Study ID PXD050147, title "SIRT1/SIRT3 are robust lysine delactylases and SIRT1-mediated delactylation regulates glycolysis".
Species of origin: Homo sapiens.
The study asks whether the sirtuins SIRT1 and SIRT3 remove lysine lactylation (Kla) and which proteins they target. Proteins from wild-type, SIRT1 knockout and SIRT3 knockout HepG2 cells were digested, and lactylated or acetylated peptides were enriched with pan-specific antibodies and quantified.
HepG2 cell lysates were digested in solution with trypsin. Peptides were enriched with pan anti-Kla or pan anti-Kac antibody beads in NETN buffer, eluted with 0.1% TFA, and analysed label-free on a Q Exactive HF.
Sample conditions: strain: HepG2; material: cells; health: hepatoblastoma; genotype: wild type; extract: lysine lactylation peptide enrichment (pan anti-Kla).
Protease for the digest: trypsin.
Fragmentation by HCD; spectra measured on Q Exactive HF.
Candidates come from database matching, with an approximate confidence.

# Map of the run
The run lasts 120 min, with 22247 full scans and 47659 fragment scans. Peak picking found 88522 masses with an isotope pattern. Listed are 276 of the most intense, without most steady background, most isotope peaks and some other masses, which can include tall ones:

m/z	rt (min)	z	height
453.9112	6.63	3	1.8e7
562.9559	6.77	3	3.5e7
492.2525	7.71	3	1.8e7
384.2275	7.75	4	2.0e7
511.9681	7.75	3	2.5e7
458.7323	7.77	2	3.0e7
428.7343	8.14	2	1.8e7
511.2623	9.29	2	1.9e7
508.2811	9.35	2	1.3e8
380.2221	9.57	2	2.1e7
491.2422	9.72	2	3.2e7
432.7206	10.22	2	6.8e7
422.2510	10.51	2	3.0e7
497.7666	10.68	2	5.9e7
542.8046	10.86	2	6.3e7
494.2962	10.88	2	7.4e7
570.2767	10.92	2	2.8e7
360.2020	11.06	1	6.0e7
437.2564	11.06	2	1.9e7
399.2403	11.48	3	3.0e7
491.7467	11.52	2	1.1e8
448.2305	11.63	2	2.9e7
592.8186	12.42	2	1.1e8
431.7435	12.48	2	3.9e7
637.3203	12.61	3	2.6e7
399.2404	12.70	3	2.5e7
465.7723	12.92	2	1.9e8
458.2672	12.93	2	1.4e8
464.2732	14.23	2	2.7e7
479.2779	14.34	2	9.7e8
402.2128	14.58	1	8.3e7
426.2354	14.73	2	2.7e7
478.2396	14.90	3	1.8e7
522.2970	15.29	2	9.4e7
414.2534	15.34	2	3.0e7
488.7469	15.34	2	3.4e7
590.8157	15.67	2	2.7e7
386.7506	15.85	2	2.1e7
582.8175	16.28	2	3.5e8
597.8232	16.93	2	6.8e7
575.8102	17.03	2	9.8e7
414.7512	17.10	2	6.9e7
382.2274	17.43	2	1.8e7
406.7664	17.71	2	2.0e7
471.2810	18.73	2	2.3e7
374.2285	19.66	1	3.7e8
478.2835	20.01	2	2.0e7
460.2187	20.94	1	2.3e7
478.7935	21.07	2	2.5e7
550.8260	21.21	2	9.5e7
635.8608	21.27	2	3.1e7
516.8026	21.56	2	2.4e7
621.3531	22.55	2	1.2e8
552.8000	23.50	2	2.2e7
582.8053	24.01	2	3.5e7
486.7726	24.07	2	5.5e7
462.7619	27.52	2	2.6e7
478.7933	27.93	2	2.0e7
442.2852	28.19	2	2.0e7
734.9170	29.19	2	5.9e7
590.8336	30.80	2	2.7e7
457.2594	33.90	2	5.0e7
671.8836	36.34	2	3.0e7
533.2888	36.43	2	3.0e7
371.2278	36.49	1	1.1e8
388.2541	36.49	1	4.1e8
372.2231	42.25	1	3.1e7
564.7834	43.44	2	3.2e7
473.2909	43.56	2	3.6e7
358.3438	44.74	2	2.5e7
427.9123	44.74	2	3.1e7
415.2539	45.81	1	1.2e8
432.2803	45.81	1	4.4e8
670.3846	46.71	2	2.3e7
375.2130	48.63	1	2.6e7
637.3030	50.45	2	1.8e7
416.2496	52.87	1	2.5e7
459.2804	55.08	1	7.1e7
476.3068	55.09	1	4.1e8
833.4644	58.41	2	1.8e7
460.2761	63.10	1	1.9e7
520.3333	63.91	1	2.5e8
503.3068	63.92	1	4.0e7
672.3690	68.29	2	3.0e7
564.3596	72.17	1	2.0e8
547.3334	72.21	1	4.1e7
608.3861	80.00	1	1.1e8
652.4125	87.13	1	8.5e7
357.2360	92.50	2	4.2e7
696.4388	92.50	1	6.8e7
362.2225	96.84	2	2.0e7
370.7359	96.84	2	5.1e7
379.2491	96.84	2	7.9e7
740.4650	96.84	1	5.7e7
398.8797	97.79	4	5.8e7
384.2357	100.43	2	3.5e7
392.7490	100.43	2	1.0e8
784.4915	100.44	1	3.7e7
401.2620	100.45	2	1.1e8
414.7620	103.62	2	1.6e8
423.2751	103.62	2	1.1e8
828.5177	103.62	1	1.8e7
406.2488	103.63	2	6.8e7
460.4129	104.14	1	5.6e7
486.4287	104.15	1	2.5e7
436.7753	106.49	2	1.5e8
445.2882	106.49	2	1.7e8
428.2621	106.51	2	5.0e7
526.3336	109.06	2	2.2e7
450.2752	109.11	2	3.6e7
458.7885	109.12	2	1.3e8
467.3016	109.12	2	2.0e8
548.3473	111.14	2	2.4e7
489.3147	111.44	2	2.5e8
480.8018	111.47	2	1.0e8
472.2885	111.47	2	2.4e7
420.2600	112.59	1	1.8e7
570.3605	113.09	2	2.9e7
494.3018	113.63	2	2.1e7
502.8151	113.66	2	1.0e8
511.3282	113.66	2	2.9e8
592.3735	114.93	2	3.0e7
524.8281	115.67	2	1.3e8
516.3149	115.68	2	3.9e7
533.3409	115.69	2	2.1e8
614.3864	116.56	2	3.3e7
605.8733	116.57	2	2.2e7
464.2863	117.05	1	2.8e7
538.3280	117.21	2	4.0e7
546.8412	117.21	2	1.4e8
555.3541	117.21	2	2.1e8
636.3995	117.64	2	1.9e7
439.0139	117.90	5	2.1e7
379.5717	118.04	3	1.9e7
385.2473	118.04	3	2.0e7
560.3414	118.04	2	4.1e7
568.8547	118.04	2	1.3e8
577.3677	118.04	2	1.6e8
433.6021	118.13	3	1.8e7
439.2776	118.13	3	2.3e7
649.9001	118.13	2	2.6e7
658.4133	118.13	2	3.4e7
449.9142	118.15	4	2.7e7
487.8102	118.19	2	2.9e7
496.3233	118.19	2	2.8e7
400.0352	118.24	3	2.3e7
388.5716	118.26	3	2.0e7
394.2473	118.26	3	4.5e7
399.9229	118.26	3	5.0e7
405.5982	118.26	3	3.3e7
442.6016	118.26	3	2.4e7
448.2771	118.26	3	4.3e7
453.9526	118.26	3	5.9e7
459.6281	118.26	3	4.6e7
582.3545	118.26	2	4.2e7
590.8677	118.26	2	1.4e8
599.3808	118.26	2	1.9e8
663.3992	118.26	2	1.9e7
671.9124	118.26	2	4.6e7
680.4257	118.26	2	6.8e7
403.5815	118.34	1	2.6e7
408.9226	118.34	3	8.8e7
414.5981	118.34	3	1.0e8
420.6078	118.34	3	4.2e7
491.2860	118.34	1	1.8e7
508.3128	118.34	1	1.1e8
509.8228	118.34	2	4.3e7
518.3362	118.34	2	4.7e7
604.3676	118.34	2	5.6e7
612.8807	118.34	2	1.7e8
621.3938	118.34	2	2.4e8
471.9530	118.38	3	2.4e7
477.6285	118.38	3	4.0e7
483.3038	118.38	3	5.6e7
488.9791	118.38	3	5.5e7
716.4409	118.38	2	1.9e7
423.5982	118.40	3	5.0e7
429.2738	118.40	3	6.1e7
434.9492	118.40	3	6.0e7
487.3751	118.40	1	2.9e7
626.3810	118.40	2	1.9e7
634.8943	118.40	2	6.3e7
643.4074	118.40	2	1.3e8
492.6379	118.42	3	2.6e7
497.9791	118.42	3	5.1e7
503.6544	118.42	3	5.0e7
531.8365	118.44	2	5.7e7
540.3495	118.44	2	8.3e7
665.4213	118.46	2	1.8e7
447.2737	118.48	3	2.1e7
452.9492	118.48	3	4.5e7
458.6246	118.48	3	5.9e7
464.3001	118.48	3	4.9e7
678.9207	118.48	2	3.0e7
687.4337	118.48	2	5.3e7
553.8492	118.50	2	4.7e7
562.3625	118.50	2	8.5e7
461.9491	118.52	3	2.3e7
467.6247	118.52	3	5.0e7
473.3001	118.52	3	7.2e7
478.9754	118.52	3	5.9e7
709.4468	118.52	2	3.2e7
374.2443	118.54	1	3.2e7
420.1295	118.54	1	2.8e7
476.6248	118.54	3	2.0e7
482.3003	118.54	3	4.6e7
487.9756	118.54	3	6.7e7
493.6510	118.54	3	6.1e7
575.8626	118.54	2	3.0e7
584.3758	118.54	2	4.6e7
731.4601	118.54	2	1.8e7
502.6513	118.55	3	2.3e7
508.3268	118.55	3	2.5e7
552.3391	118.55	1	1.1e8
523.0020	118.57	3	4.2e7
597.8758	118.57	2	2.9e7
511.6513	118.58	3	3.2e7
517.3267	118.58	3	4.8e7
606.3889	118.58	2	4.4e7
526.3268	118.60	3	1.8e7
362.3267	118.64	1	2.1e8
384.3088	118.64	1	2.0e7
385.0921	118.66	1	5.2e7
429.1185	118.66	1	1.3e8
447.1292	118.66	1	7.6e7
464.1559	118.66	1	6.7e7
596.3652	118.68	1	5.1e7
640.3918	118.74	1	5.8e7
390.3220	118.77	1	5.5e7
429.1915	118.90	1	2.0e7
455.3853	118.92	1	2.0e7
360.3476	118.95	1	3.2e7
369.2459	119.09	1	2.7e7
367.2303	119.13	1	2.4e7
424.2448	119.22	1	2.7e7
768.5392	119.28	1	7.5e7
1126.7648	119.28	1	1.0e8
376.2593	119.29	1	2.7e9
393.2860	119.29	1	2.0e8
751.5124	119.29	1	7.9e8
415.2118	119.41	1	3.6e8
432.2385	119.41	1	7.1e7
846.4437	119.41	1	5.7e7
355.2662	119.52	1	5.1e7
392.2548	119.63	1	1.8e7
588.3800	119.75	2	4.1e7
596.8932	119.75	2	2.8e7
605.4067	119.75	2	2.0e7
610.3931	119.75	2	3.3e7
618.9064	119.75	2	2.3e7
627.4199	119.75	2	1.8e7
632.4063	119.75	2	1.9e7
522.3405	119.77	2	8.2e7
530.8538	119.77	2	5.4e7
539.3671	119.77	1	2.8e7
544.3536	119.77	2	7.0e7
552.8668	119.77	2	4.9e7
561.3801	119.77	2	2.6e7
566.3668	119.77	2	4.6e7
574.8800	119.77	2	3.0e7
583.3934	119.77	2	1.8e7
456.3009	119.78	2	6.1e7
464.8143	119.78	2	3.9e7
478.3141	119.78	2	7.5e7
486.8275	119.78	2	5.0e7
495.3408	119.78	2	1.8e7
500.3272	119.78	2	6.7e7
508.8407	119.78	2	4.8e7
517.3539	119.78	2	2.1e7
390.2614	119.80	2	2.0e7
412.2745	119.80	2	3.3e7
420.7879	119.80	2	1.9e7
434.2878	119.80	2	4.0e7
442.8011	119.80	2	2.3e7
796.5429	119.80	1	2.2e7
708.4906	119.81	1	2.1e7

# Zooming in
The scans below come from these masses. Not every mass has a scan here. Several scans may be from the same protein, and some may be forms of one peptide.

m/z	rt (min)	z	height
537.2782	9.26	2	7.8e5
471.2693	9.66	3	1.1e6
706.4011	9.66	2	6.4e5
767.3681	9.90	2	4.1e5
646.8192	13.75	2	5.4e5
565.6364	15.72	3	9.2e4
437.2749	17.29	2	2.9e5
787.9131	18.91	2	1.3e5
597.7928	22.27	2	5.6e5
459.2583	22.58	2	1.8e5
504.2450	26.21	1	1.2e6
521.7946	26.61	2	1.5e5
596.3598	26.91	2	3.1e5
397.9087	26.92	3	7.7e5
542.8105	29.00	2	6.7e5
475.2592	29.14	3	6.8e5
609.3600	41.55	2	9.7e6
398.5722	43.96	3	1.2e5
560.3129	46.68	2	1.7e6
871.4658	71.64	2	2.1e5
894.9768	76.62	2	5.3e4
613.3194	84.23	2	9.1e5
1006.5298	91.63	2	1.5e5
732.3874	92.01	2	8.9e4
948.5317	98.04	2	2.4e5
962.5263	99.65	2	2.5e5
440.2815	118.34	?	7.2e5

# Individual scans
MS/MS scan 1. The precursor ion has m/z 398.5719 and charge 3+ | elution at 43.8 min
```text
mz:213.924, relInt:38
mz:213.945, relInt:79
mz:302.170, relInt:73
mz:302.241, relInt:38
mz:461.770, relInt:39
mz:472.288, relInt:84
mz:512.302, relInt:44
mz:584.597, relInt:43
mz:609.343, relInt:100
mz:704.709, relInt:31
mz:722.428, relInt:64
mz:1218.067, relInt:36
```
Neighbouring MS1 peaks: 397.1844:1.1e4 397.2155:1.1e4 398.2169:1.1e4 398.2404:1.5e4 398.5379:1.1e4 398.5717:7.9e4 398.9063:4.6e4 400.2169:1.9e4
Annotated peaks:
472.288: y4
609.343: y5 +H
512.302: y8^2+ +TK[+72.0211]I
722.428: b6
461.770: b8^2+ +SL
302.170: int. TK[+72.0211]
Possible peptides:
- GLTK[+72.0211]IHSLPR - tentative, 40%

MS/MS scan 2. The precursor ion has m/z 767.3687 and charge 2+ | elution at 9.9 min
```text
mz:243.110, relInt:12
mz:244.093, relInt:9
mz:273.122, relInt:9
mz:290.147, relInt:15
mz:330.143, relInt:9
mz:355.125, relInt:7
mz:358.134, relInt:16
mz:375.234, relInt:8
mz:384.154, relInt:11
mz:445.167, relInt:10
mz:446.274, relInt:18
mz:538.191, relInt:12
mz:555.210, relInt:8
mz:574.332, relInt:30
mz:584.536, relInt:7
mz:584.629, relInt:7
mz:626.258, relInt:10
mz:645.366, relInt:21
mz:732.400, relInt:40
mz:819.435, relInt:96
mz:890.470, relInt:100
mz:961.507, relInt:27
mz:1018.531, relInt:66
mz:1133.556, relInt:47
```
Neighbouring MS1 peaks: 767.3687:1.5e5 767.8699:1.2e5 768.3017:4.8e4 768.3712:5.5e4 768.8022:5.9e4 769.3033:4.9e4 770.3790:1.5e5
Annotated peaks:
375.234: y2 +K[+72.0211]R
446.274: y3 +A
574.332: y5 +GA
645.366: y6 +A
732.400: y7 +S
819.435: y8 +S
890.470: y9 +A
961.507: y10 +A
1018.531: y11 +G
1133.556: y12 +D
273.122: b4
384.154: b5-NH3
555.210: b7-H2O
626.258: b8-H2O
243.110: int. GGQ
244.093: int. QD
330.143: int. SGGQ
358.134: int. GGQD
Possible peptides:
- ASGGQDGAASSAGAAK[+72.0211]R - good, 90%

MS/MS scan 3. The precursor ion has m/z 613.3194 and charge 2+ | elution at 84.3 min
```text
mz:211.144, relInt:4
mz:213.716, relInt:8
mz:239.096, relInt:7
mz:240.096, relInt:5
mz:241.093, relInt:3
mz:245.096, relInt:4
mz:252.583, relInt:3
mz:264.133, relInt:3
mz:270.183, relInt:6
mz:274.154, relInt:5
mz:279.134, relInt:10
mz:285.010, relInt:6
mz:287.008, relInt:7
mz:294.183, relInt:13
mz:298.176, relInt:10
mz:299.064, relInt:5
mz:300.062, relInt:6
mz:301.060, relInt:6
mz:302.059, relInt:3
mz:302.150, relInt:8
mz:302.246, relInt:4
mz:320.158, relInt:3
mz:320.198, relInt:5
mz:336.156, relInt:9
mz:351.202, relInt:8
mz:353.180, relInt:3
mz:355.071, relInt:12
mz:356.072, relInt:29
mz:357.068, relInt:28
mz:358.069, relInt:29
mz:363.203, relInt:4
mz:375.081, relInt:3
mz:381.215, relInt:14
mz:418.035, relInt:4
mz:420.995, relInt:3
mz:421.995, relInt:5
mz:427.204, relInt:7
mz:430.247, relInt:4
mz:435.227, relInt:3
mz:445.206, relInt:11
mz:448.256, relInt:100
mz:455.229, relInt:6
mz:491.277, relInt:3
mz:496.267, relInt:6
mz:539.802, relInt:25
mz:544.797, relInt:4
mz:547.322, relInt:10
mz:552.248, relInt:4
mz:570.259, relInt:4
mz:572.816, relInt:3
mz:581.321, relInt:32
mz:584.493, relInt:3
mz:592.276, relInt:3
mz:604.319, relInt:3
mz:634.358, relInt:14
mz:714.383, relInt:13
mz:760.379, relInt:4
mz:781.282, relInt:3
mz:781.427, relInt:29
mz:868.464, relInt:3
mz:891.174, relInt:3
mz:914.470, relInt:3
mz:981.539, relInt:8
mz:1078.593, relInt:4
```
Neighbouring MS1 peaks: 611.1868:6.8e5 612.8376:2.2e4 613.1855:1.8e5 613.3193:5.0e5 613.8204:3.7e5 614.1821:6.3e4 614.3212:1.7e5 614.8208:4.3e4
Annotated peaks:
294.183: y2 +FK
351.202: y3 +G
448.256: y4 +P
547.322: y5 +V
634.358: y6 +S
781.427: y7 +F
981.539: y8 +K[+72.0211]
491.277: y8^2+
1078.593: y9 +P
539.802: y9^2+
245.096: b2 +M[+15.9949]P
445.206: b3 +K[+72.0211]
592.276: b4 +F
430.247: y4-H2O
381.215: b3-CH4SO
427.204: b3-H2O
714.383: b6-CH4SO
760.379: b6-H2O
581.321: parent-CH4SO^2+
604.319: parent-H2O^2+
270.183: int. PK[+72.0211]-CO
298.176: int. PK[+72.0211]
302.150: int. PGF
435.227: int. K[+72.0211]FS
Possible peptides:
- M[+15.9949]PK[+72.0211]FSVPGFK - good, 90%

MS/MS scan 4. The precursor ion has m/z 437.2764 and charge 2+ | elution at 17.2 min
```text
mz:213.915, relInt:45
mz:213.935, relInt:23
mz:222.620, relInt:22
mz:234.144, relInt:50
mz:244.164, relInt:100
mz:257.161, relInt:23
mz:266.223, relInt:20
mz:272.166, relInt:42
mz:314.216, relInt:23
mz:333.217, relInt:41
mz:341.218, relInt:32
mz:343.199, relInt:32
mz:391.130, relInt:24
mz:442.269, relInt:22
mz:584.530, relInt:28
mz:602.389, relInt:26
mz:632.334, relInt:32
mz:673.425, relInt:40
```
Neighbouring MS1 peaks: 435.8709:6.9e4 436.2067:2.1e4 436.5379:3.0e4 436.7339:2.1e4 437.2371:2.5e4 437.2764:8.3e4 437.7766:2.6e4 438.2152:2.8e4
Annotated peaks:
234.144: y2 +SK
333.217: y3 +V
602.389: y6 +AVV
673.425: y7 +A
272.166: b2 +K[+72.0211]A
343.199: b3 +A
442.269: b4 +V
244.164: a2
341.218: int. AAVV
Possible peptides:
- K[+72.0211]AAVVVSK - fair, 75%

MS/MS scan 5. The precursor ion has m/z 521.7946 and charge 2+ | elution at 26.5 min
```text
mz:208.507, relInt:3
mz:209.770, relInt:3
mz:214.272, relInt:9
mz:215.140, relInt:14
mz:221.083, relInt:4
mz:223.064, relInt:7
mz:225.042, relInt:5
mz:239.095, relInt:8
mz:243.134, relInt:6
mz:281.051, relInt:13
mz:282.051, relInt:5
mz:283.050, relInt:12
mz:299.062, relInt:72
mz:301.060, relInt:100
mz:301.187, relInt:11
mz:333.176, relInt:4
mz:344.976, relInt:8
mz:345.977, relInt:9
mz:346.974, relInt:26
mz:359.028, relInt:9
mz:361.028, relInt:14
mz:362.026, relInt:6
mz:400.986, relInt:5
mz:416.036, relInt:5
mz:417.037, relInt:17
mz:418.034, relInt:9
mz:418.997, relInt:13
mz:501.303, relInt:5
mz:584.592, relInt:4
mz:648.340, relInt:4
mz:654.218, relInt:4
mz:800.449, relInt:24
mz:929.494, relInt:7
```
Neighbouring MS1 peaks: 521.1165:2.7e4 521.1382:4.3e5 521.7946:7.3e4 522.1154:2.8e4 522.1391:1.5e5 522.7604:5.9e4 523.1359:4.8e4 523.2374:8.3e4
Annotated peaks:
301.187: y3 +GPK
501.303: y4 +K[+72.0211]
800.449: y7 +GEL
929.494: y8 +E
243.134: b2 +LE
215.140: a2
Possible peptides:
- LEGELK[+72.0211]GPK - good, 90%

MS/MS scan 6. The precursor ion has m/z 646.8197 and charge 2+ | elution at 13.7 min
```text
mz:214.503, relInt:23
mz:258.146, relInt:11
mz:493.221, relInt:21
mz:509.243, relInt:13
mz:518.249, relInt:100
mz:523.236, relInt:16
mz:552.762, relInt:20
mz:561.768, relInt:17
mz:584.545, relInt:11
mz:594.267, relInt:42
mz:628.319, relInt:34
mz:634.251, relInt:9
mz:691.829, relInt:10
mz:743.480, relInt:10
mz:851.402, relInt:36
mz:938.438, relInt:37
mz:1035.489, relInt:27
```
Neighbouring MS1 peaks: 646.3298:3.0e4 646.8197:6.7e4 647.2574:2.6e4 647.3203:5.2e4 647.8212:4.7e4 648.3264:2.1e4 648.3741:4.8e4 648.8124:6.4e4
Annotated peaks:
493.221: y4
594.267: y5 +T
851.402: y7 +GK[+72.0211]
938.438: y8 +S
1035.489: y9 +P
518.249: y9^2+
561.768: y10^2+ +S
258.146: b3 +LGS
509.243: y9-H2O^2+
552.762: y10-H2O^2+
Possible peptides:
- LGSPSGK[+72.0211]TGTC[+57.0215]R - fair, 75%

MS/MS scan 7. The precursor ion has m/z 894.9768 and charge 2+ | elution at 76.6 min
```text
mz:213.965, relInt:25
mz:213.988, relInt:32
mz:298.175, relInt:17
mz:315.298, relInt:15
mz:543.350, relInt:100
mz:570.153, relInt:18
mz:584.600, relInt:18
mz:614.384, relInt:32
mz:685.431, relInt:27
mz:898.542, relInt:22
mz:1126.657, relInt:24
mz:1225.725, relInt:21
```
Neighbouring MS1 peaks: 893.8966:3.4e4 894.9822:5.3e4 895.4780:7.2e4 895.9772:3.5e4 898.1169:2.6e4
Annotated peaks:
543.350: y4
614.384: y5 +A
685.431: y6 +A
898.542: y8 +NV
1126.657: y10 +DL
1225.725: y11 +V
Possible peptides:
- ISM[+15.9949]SEVDLNVAAPK[+72.0211]VK - tentative, 40%

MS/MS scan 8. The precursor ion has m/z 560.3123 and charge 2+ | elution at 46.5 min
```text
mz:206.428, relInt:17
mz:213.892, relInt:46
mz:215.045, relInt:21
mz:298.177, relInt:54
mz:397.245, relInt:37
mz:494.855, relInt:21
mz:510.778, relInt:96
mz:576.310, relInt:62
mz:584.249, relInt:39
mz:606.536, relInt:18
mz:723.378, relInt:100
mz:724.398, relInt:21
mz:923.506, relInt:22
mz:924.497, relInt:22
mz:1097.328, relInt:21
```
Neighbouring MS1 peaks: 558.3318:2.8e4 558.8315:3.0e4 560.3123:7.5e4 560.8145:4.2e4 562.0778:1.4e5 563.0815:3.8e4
Annotated peaks:
576.310: y6
723.378: y7 +F
510.778: y9^2+ +PK[+72.0211]
397.245: b3 +VPK[+72.0211]
298.177: int. PK[+72.0211]
Possible peptides:
- VPK[+72.0211]FGVSTGR - tentative, 40%

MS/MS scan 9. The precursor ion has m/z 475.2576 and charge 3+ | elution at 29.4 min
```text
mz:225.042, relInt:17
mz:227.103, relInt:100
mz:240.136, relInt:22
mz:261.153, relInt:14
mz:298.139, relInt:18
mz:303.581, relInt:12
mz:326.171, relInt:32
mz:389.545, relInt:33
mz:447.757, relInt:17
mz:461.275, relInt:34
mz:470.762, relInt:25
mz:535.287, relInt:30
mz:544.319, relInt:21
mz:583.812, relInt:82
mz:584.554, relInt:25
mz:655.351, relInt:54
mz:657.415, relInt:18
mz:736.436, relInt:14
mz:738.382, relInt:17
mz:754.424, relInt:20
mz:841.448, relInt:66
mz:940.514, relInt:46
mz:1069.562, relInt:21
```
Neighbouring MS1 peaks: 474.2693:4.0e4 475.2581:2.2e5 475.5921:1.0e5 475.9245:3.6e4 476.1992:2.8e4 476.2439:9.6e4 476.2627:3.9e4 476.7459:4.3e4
Annotated peaks:
261.153: y3 +GGK
461.275: y4 +K[+72.0211]
655.351: y6 +GH
754.424: y7 +V
841.448: y8 +S
940.514: y9 +V
470.762: y9^2+
1069.562: y10 +E
535.287: y10^2+
583.812: y11^2+ +P
389.545: y11^3+
240.136: b3-H2O
227.103: int. PE
298.139: int. APE
326.171: int. PEV
Possible peptides:
- VSAPEVSVGHK[+72.0211]GGK - good, 90%

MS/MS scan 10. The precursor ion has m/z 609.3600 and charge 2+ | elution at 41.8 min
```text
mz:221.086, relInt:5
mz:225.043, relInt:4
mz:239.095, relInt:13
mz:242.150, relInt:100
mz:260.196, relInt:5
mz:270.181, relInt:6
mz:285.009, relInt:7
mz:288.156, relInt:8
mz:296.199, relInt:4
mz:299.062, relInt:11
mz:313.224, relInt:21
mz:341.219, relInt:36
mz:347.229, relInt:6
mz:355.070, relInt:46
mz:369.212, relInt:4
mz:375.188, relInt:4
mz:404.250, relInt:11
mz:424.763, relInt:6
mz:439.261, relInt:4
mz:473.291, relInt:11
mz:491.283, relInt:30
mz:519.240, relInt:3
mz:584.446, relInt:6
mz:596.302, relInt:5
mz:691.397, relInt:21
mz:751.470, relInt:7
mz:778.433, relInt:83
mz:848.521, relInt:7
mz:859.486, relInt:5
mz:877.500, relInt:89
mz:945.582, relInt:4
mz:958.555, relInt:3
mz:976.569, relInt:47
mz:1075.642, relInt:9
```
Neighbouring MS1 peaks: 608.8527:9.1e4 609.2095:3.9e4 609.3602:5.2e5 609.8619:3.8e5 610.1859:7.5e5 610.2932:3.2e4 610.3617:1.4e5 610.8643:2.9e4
Annotated peaks:
260.196: y2 +LK
347.229: y3 +S
404.250: y4 +G
491.283: y5 +S
691.397: y6 +K[+72.0211]
778.433: y7 +S
877.500: y8 +V
976.569: y9 +V
1075.642: y10 +V
242.150: b3 +AAV
341.219: b4 +V
859.486: y8-H2O
958.555: y9-H2O
313.224: a4
270.181: int. AVV
288.156: int. SK[+72.0211]
375.188: int. SK[+72.0211]S
Possible peptides:
- AAVVVSK[+72.0211]SGSLK - good, 90%

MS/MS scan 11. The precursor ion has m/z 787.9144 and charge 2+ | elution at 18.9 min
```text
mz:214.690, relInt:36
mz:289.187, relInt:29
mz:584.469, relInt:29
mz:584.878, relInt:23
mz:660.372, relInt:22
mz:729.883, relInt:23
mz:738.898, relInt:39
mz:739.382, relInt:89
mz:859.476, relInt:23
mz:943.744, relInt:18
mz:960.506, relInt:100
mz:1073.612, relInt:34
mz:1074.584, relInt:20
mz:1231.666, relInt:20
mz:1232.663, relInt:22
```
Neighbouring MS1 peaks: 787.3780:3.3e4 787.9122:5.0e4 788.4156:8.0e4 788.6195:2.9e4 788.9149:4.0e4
Annotated peaks:
289.187: y3 +AAK
660.372: y6 +NGK[+72.0211]
859.476: y8 +AQ
960.506: y9 +T
1073.612: y10 +L
1231.666: y12 +SA
1232.663: y12 M+1
Possible peptides:
- ANGTSALTAQNGK[+72.0211]AAK - speculative, 35%

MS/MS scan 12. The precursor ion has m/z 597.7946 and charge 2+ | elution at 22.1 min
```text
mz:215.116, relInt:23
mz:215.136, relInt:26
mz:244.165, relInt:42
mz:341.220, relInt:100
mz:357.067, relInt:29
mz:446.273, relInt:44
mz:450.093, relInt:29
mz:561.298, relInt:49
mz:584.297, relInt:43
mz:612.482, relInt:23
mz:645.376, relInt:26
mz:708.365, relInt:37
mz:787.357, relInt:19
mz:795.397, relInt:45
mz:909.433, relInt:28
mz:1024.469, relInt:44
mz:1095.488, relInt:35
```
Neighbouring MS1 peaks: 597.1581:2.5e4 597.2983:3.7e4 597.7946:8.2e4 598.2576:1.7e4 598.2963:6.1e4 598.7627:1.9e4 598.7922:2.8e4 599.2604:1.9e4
Annotated peaks:
446.273: y3 +AK[+72.0211]R
561.298: y4 +D
708.365: y5 +F
795.397: y6 +S
909.433: y7 +N
1024.469: y8 +D
1095.488: y9 +A
Possible peptides:
- VADNSFDAK[+72.0211]R - good, 90%

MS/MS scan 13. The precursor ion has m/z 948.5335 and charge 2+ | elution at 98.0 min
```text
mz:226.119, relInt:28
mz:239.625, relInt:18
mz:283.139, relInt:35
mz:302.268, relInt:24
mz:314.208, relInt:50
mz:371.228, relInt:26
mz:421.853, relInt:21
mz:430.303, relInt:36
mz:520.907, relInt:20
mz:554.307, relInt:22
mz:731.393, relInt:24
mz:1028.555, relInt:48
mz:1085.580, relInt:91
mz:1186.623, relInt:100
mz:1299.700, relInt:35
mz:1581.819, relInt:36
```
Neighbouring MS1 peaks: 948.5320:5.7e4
Annotated peaks:
430.303: y4
731.393: y7 +EGD
1028.555: y10 +PSL
1085.580: y11 +G
1186.623: y12 +T
1299.700: y13 +I
1581.819: y16 +GPQ
314.208: b2 +LK[+72.0211]
371.228: b3 +G
226.119: int. PQ
283.139: int. GPQ
Possible peptides:
- LK[+72.0211]GPQITGPSLEGDLGLK picked at isotope +1 - tentative, 40%

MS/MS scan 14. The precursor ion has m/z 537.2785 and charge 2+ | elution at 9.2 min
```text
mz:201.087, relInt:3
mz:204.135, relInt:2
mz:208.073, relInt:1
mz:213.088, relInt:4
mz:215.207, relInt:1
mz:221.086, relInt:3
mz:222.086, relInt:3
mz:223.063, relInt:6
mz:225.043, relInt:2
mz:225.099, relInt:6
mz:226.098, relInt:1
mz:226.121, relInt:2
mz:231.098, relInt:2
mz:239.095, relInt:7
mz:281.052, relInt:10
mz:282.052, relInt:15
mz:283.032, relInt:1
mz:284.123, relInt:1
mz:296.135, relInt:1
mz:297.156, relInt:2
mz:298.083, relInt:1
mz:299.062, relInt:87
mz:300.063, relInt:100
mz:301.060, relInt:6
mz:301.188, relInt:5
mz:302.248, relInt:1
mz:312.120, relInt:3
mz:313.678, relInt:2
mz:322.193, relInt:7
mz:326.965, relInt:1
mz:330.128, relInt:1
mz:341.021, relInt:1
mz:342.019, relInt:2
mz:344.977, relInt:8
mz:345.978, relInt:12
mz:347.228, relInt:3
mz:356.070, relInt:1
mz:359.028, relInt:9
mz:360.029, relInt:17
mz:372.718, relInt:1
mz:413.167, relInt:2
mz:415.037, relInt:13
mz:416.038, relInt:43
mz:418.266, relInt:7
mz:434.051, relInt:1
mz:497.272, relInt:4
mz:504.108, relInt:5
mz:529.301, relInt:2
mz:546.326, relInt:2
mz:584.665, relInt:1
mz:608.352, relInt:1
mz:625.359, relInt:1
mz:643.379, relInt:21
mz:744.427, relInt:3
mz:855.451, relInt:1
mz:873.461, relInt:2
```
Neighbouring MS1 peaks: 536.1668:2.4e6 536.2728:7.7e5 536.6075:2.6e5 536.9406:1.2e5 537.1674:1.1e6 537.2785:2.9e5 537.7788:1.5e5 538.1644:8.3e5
Annotated peaks:
347.228: y2 +K[+72.0211]K
418.266: y3 +A
546.326: y4 +Q
643.379: y5 +P
322.193: y5^2+
744.427: y6 +T
372.718: y6^2+
873.461: y7 +E
201.087: b2 +EA
330.128: b3 +E
529.301: y4-NH3
313.678: y5-NH3^2+
855.451: y7-H2O
312.120: b3-H2O
413.167: b4-H2O
Possible peptides:
- EAETPQAK[+72.0211]K - tentative, 40%

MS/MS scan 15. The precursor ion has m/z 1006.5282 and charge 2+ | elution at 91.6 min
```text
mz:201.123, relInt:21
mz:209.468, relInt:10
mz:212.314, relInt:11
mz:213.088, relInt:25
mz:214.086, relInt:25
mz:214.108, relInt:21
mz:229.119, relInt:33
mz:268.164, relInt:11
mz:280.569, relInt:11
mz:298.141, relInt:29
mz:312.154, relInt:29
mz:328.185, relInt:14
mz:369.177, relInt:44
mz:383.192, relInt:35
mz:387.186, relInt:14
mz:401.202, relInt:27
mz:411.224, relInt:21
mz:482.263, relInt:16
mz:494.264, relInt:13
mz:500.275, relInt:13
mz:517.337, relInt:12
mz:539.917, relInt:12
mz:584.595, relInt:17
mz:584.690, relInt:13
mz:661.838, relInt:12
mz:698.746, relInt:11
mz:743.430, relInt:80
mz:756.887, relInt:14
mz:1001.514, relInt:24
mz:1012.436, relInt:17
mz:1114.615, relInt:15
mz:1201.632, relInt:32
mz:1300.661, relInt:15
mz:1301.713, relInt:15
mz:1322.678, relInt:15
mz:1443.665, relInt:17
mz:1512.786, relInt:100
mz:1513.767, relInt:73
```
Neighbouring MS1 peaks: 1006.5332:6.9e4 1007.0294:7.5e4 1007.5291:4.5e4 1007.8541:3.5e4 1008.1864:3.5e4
Annotated peaks:
517.337: y4
743.430: y6 +PE
1001.514: y8 +EE
1114.615: y9 +I
1201.632: y10 +S
1512.786: y13 +PDV
756.887: y13^2+
229.119: b2 +ID
328.185: b3 +V
500.275: b5 +TA
411.224: b4-H2O
482.263: b5-H2O
201.123: a2
213.088: int. PD
312.154: int. PDV
369.177: int. EGK[+72.0211]-H2O
383.192: int. APDV
387.186: int. EGK[+72.0211]
Possible peptides:
- IDVTAPDVSIEEPEGK[+72.0211]LK - tentative, 40%

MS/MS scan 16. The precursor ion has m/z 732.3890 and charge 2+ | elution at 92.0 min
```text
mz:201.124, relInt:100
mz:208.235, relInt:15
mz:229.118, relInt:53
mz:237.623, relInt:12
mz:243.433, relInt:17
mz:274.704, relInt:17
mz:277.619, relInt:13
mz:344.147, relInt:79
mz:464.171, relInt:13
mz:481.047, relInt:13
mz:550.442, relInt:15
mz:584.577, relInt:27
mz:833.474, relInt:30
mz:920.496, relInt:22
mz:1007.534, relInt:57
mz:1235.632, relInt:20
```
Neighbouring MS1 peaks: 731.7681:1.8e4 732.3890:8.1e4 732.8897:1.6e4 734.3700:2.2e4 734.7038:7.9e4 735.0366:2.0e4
Annotated peaks:
833.474: y6
920.496: y7 +S
1007.534: y8 +S
1235.632: y10 +DI
229.118: b2 +DI
344.147: b3 +D
201.124: a2
Possible peptides:
- DIDISSPEFK[+72.0211]IK - speculative, 35%

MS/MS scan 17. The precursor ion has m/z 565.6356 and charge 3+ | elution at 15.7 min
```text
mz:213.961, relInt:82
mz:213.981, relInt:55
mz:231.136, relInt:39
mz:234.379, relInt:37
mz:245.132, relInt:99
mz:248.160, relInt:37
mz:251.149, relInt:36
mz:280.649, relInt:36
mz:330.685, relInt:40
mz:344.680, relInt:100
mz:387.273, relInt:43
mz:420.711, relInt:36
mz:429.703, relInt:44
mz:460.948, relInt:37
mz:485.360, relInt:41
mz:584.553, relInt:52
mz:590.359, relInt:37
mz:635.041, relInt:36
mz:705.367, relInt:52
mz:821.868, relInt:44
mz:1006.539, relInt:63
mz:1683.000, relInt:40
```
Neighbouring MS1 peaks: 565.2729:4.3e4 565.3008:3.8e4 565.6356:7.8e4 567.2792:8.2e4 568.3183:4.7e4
Annotated peaks:
248.160: y2 +TK
590.359: y5 +AK[+72.0211]A
705.367: y6 +D
1006.539: y9 +STL
251.149: b2 +HL
245.132: b4^2+ +TH
280.649: b5^2+ +A
344.680: b6^2+ +Q
231.136: y2-NH3
Possible peptides:
- HLTHAQSTLDAK[+72.0211]ATK picked at isotope +1 - good, 90%

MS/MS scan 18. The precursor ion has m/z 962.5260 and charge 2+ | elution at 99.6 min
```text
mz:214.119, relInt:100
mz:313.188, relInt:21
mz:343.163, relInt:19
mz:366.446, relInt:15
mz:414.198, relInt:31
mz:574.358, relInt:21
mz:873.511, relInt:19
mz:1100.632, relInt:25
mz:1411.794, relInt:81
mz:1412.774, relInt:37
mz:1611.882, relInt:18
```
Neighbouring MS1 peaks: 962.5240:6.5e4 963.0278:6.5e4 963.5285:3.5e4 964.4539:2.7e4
Annotated peaks:
574.358: y5
873.511: y8 +EGL
1100.632: y10 +NL
1411.794: y13 +PDV
1611.882: y15 +EA
214.119: b2 +VN
313.188: b3 +V
343.163: int. NVE
414.198: int. NVEA
Possible peptides:
- VNVEAPDVNLEGLGGK[+72.0211]LK - speculative, 35%

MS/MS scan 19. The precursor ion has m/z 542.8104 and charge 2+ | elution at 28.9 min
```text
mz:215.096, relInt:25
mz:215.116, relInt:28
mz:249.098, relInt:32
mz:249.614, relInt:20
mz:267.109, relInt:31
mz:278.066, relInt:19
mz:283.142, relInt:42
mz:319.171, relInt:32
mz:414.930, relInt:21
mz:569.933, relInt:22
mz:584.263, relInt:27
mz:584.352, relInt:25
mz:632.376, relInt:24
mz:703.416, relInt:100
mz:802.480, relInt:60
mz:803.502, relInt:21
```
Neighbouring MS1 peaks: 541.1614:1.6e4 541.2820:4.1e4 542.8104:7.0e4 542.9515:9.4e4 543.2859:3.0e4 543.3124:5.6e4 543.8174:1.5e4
Annotated peaks:
319.171: y3 +GSR
632.376: y5 +LK[+72.0211]
703.416: y6 +A
802.480: y7 +V
283.142: b3 +GPQ
Possible peptides:
- GPQVALK[+72.0211]GSR - tentative, 40%

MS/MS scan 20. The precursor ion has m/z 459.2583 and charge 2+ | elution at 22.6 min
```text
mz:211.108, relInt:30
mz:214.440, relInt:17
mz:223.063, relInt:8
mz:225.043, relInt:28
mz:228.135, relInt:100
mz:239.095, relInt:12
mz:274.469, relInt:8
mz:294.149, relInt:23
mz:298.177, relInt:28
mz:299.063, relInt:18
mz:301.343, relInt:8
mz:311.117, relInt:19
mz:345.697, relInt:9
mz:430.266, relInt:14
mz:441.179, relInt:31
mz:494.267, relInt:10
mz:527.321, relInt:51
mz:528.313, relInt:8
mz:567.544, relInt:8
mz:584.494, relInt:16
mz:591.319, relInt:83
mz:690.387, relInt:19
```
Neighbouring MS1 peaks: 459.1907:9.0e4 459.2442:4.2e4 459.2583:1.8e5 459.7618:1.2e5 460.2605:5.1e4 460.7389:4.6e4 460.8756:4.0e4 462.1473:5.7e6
Annotated peaks:
294.149: y2 +M[+15.9949]K
494.267: y3 +K[+72.0211]
591.319: y4 +P
690.387: y5 +V
345.697: y5^2+
228.135: b2 +LN
430.266: y3-CH4SO
527.321: y4-CH4SO
211.108: b2-NH3
298.177: int. PK[+72.0211]
Possible peptides:
- LNVPK[+72.0211]M[+15.9949]K - fair, 75%

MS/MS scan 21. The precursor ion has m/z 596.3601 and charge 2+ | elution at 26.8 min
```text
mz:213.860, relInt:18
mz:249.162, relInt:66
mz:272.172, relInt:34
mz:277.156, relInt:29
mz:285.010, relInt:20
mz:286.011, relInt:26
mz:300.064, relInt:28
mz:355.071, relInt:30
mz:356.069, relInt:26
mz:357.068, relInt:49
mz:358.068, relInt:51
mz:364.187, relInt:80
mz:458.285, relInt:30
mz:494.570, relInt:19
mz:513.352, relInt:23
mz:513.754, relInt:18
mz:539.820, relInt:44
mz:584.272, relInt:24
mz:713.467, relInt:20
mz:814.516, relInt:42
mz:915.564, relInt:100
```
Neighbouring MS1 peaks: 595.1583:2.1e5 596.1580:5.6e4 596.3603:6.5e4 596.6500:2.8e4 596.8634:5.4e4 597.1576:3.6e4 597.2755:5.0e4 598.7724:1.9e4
Annotated peaks:
272.172: y2 +PR
513.352: y4 +IK
713.467: y5 +K[+72.0211]
814.516: y6 +T
915.564: y7 +T
458.285: y7^2+
539.820: y8^2+ +Y
277.156: b2 +IY
249.162: a2
Possible peptides:
- IYTTK[+72.0211]IKPR - good, 90%

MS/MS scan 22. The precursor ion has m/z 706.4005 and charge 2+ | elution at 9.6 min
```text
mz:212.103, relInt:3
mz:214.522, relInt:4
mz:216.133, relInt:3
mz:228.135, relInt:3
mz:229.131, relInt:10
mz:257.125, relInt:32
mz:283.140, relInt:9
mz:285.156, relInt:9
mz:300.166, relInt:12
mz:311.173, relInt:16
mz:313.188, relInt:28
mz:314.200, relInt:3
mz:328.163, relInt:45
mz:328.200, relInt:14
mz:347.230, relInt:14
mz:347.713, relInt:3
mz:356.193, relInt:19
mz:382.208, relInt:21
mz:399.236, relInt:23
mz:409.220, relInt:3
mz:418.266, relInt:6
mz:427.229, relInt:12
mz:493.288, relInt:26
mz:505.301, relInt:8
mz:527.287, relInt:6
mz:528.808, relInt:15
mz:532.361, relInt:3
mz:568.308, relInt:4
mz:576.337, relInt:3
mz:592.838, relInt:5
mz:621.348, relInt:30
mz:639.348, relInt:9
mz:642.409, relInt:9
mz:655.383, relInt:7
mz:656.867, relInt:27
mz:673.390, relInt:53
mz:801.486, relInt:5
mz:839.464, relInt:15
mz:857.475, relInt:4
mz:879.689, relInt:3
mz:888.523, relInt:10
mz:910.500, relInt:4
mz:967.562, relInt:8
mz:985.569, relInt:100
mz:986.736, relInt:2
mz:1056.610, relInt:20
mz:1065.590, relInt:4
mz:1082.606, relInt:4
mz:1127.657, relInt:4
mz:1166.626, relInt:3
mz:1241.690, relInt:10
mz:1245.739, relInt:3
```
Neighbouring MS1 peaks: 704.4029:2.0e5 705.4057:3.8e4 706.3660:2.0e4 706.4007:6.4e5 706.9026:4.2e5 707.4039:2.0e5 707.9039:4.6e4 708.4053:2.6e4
Annotated peaks:
347.230: y2 +K[+72.0211]K
418.266: y3 +A
505.301: y4 +S
576.337: y5 +A
673.390: y6 +P
801.486: y7 +K
888.523: y8 +S
985.569: y9 +P
493.288: y9^2+
1056.610: y10 +A
528.808: y10^2+
592.838: y12^2+ +GA
1241.690: y13 +G
621.348: y13^2+
656.867: y14^2+ +A
228.135: b3 +VAG
285.156: b4 +G
356.193: b5 +A
427.229: b6 +A
655.383: y6-H2O
967.562: y9-H2O
409.220: b6-H2O
328.200: a5
399.236: a6
216.133: int. SK
257.125: int. AGGA
313.188: int. PSK
527.287: int. PASAK[+72.0211]
568.308: int. PSKPAS
Possible peptides:
- VAGGAAPSKPASAK[+72.0211]K - good, 90%

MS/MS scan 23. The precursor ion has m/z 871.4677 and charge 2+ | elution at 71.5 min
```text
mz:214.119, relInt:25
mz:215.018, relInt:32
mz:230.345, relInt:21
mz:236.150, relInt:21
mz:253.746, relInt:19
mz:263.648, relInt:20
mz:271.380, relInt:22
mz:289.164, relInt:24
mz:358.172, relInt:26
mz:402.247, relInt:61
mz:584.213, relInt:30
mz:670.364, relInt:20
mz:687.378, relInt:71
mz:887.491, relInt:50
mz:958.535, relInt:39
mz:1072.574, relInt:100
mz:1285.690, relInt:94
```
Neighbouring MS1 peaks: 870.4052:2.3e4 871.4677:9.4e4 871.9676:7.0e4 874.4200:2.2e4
Annotated peaks:
289.164: y3 +GGR
402.247: y4 +L
687.378: y7 +GLD
887.491: y8 +K[+72.0211]
958.535: y9 +A
1072.574: y10 +N
1285.690: y12 +NV
214.119: b3 +VGG
358.172: b5 +SG
Possible peptides:
- VGGSGVNVNAK[+72.0211]GLDLGGR - good, 90%

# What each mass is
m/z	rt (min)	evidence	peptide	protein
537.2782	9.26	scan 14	EAETPQAK[+72.0211]K (only a guess)	NOLC1, if the peptide is right
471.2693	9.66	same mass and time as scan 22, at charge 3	VAGGAAPSKPASAK[+72.0211]K	NOLC1
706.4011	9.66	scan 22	VAGGAAPSKPASAK[+72.0211]K	NOLC1
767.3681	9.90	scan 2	ASGGQDGAASSAGAAK[+72.0211]R	URB1
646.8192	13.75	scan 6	LGSPSGK[+72.0211]TGTC[+57.0215]R (uncertain)	AHNAK, if the peptide is right
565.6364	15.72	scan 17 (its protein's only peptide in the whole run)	HLTHAQSTLDAK[+72.0211]ATK picked at isotope +1	EBP (rests on one peptide)
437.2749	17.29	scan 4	K[+72.0211]AAVVVSK (uncertain)	NOLC1, if the peptide is right
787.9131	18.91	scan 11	ANGTSALTAQNGK[+72.0211]AAK (only a guess)	NOLC1, if the peptide is right
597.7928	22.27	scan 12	VADNSFDAK[+72.0211]R	NOLC1
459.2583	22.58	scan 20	LNVPK[+72.0211]M[+15.9949]K (uncertain)	AHNAK, if the peptide is right
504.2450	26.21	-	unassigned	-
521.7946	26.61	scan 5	LEGELK[+72.0211]GPK	AHNAK
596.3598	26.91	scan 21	IYTTK[+72.0211]IKPR	AHNAK
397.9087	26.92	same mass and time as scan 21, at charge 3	IYTTK[+72.0211]IKPR	AHNAK
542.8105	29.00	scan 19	GPQVALK[+72.0211]GSR (only a guess)	AHNAK, if the peptide is right
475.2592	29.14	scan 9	VSAPEVSVGHK[+72.0211]GGK	AHNAK
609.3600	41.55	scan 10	AAVVVSK[+72.0211]SGSLK	NOLC1
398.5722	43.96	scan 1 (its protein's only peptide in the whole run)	GLTK[+72.0211]IHSLPR (only a guess)	ICE1, if the peptide is right (rests on one peptide)
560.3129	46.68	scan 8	VPK[+72.0211]FGVSTGR (only a guess)	AHNAK, if the peptide is right
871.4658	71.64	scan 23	VGGSGVNVNAK[+72.0211]GLDLGGR	AHNAK
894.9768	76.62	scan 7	ISM[+15.9949]SEVDLNVAAPK[+72.0211]VK (only a guess)	AHNAK, if the peptide is right
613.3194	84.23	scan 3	M[+15.9949]PK[+72.0211]FSVPGFK	AHNAK
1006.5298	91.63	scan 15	IDVTAPDVSIEEPEGK[+72.0211]LK (only a guess)	AHNAK, if the peptide is right
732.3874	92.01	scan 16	DIDISSPEFK[+72.0211]IK (only a guess)	AHNAK, if the peptide is right
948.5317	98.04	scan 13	LK[+72.0211]GPQITGPSLEGDLGLK picked at isotope +1 (only a guess)	AHNAK, if the peptide is right
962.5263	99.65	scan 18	VNVEAPDVNLEGLGGK[+72.0211]LK (only a guess)	AHNAK, if the peptide is right
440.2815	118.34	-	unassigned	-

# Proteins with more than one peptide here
- Scans 3, 5, 9, 21 and 23: 5 peptides of Neuroblast differentiation-associated protein AHNAK (AHNAK, Q09666). These scans cover residues 124-132, 253-270, 331-344, 722-730 and 754-763 of its 5890 residues. Scans 6, 7, 8, 13, 15, 16, 18, 19 and 20 may belong here too.
- Scans 10, 12 and 22: 3 peptides of Nucleolar and coiled-body phosphoprotein 1 (NOLC1, Q14978). These scans cover residues 497-511, 573-584 and 639-648 of its 699 residues. Scans 4, 11 and 14 may belong here too.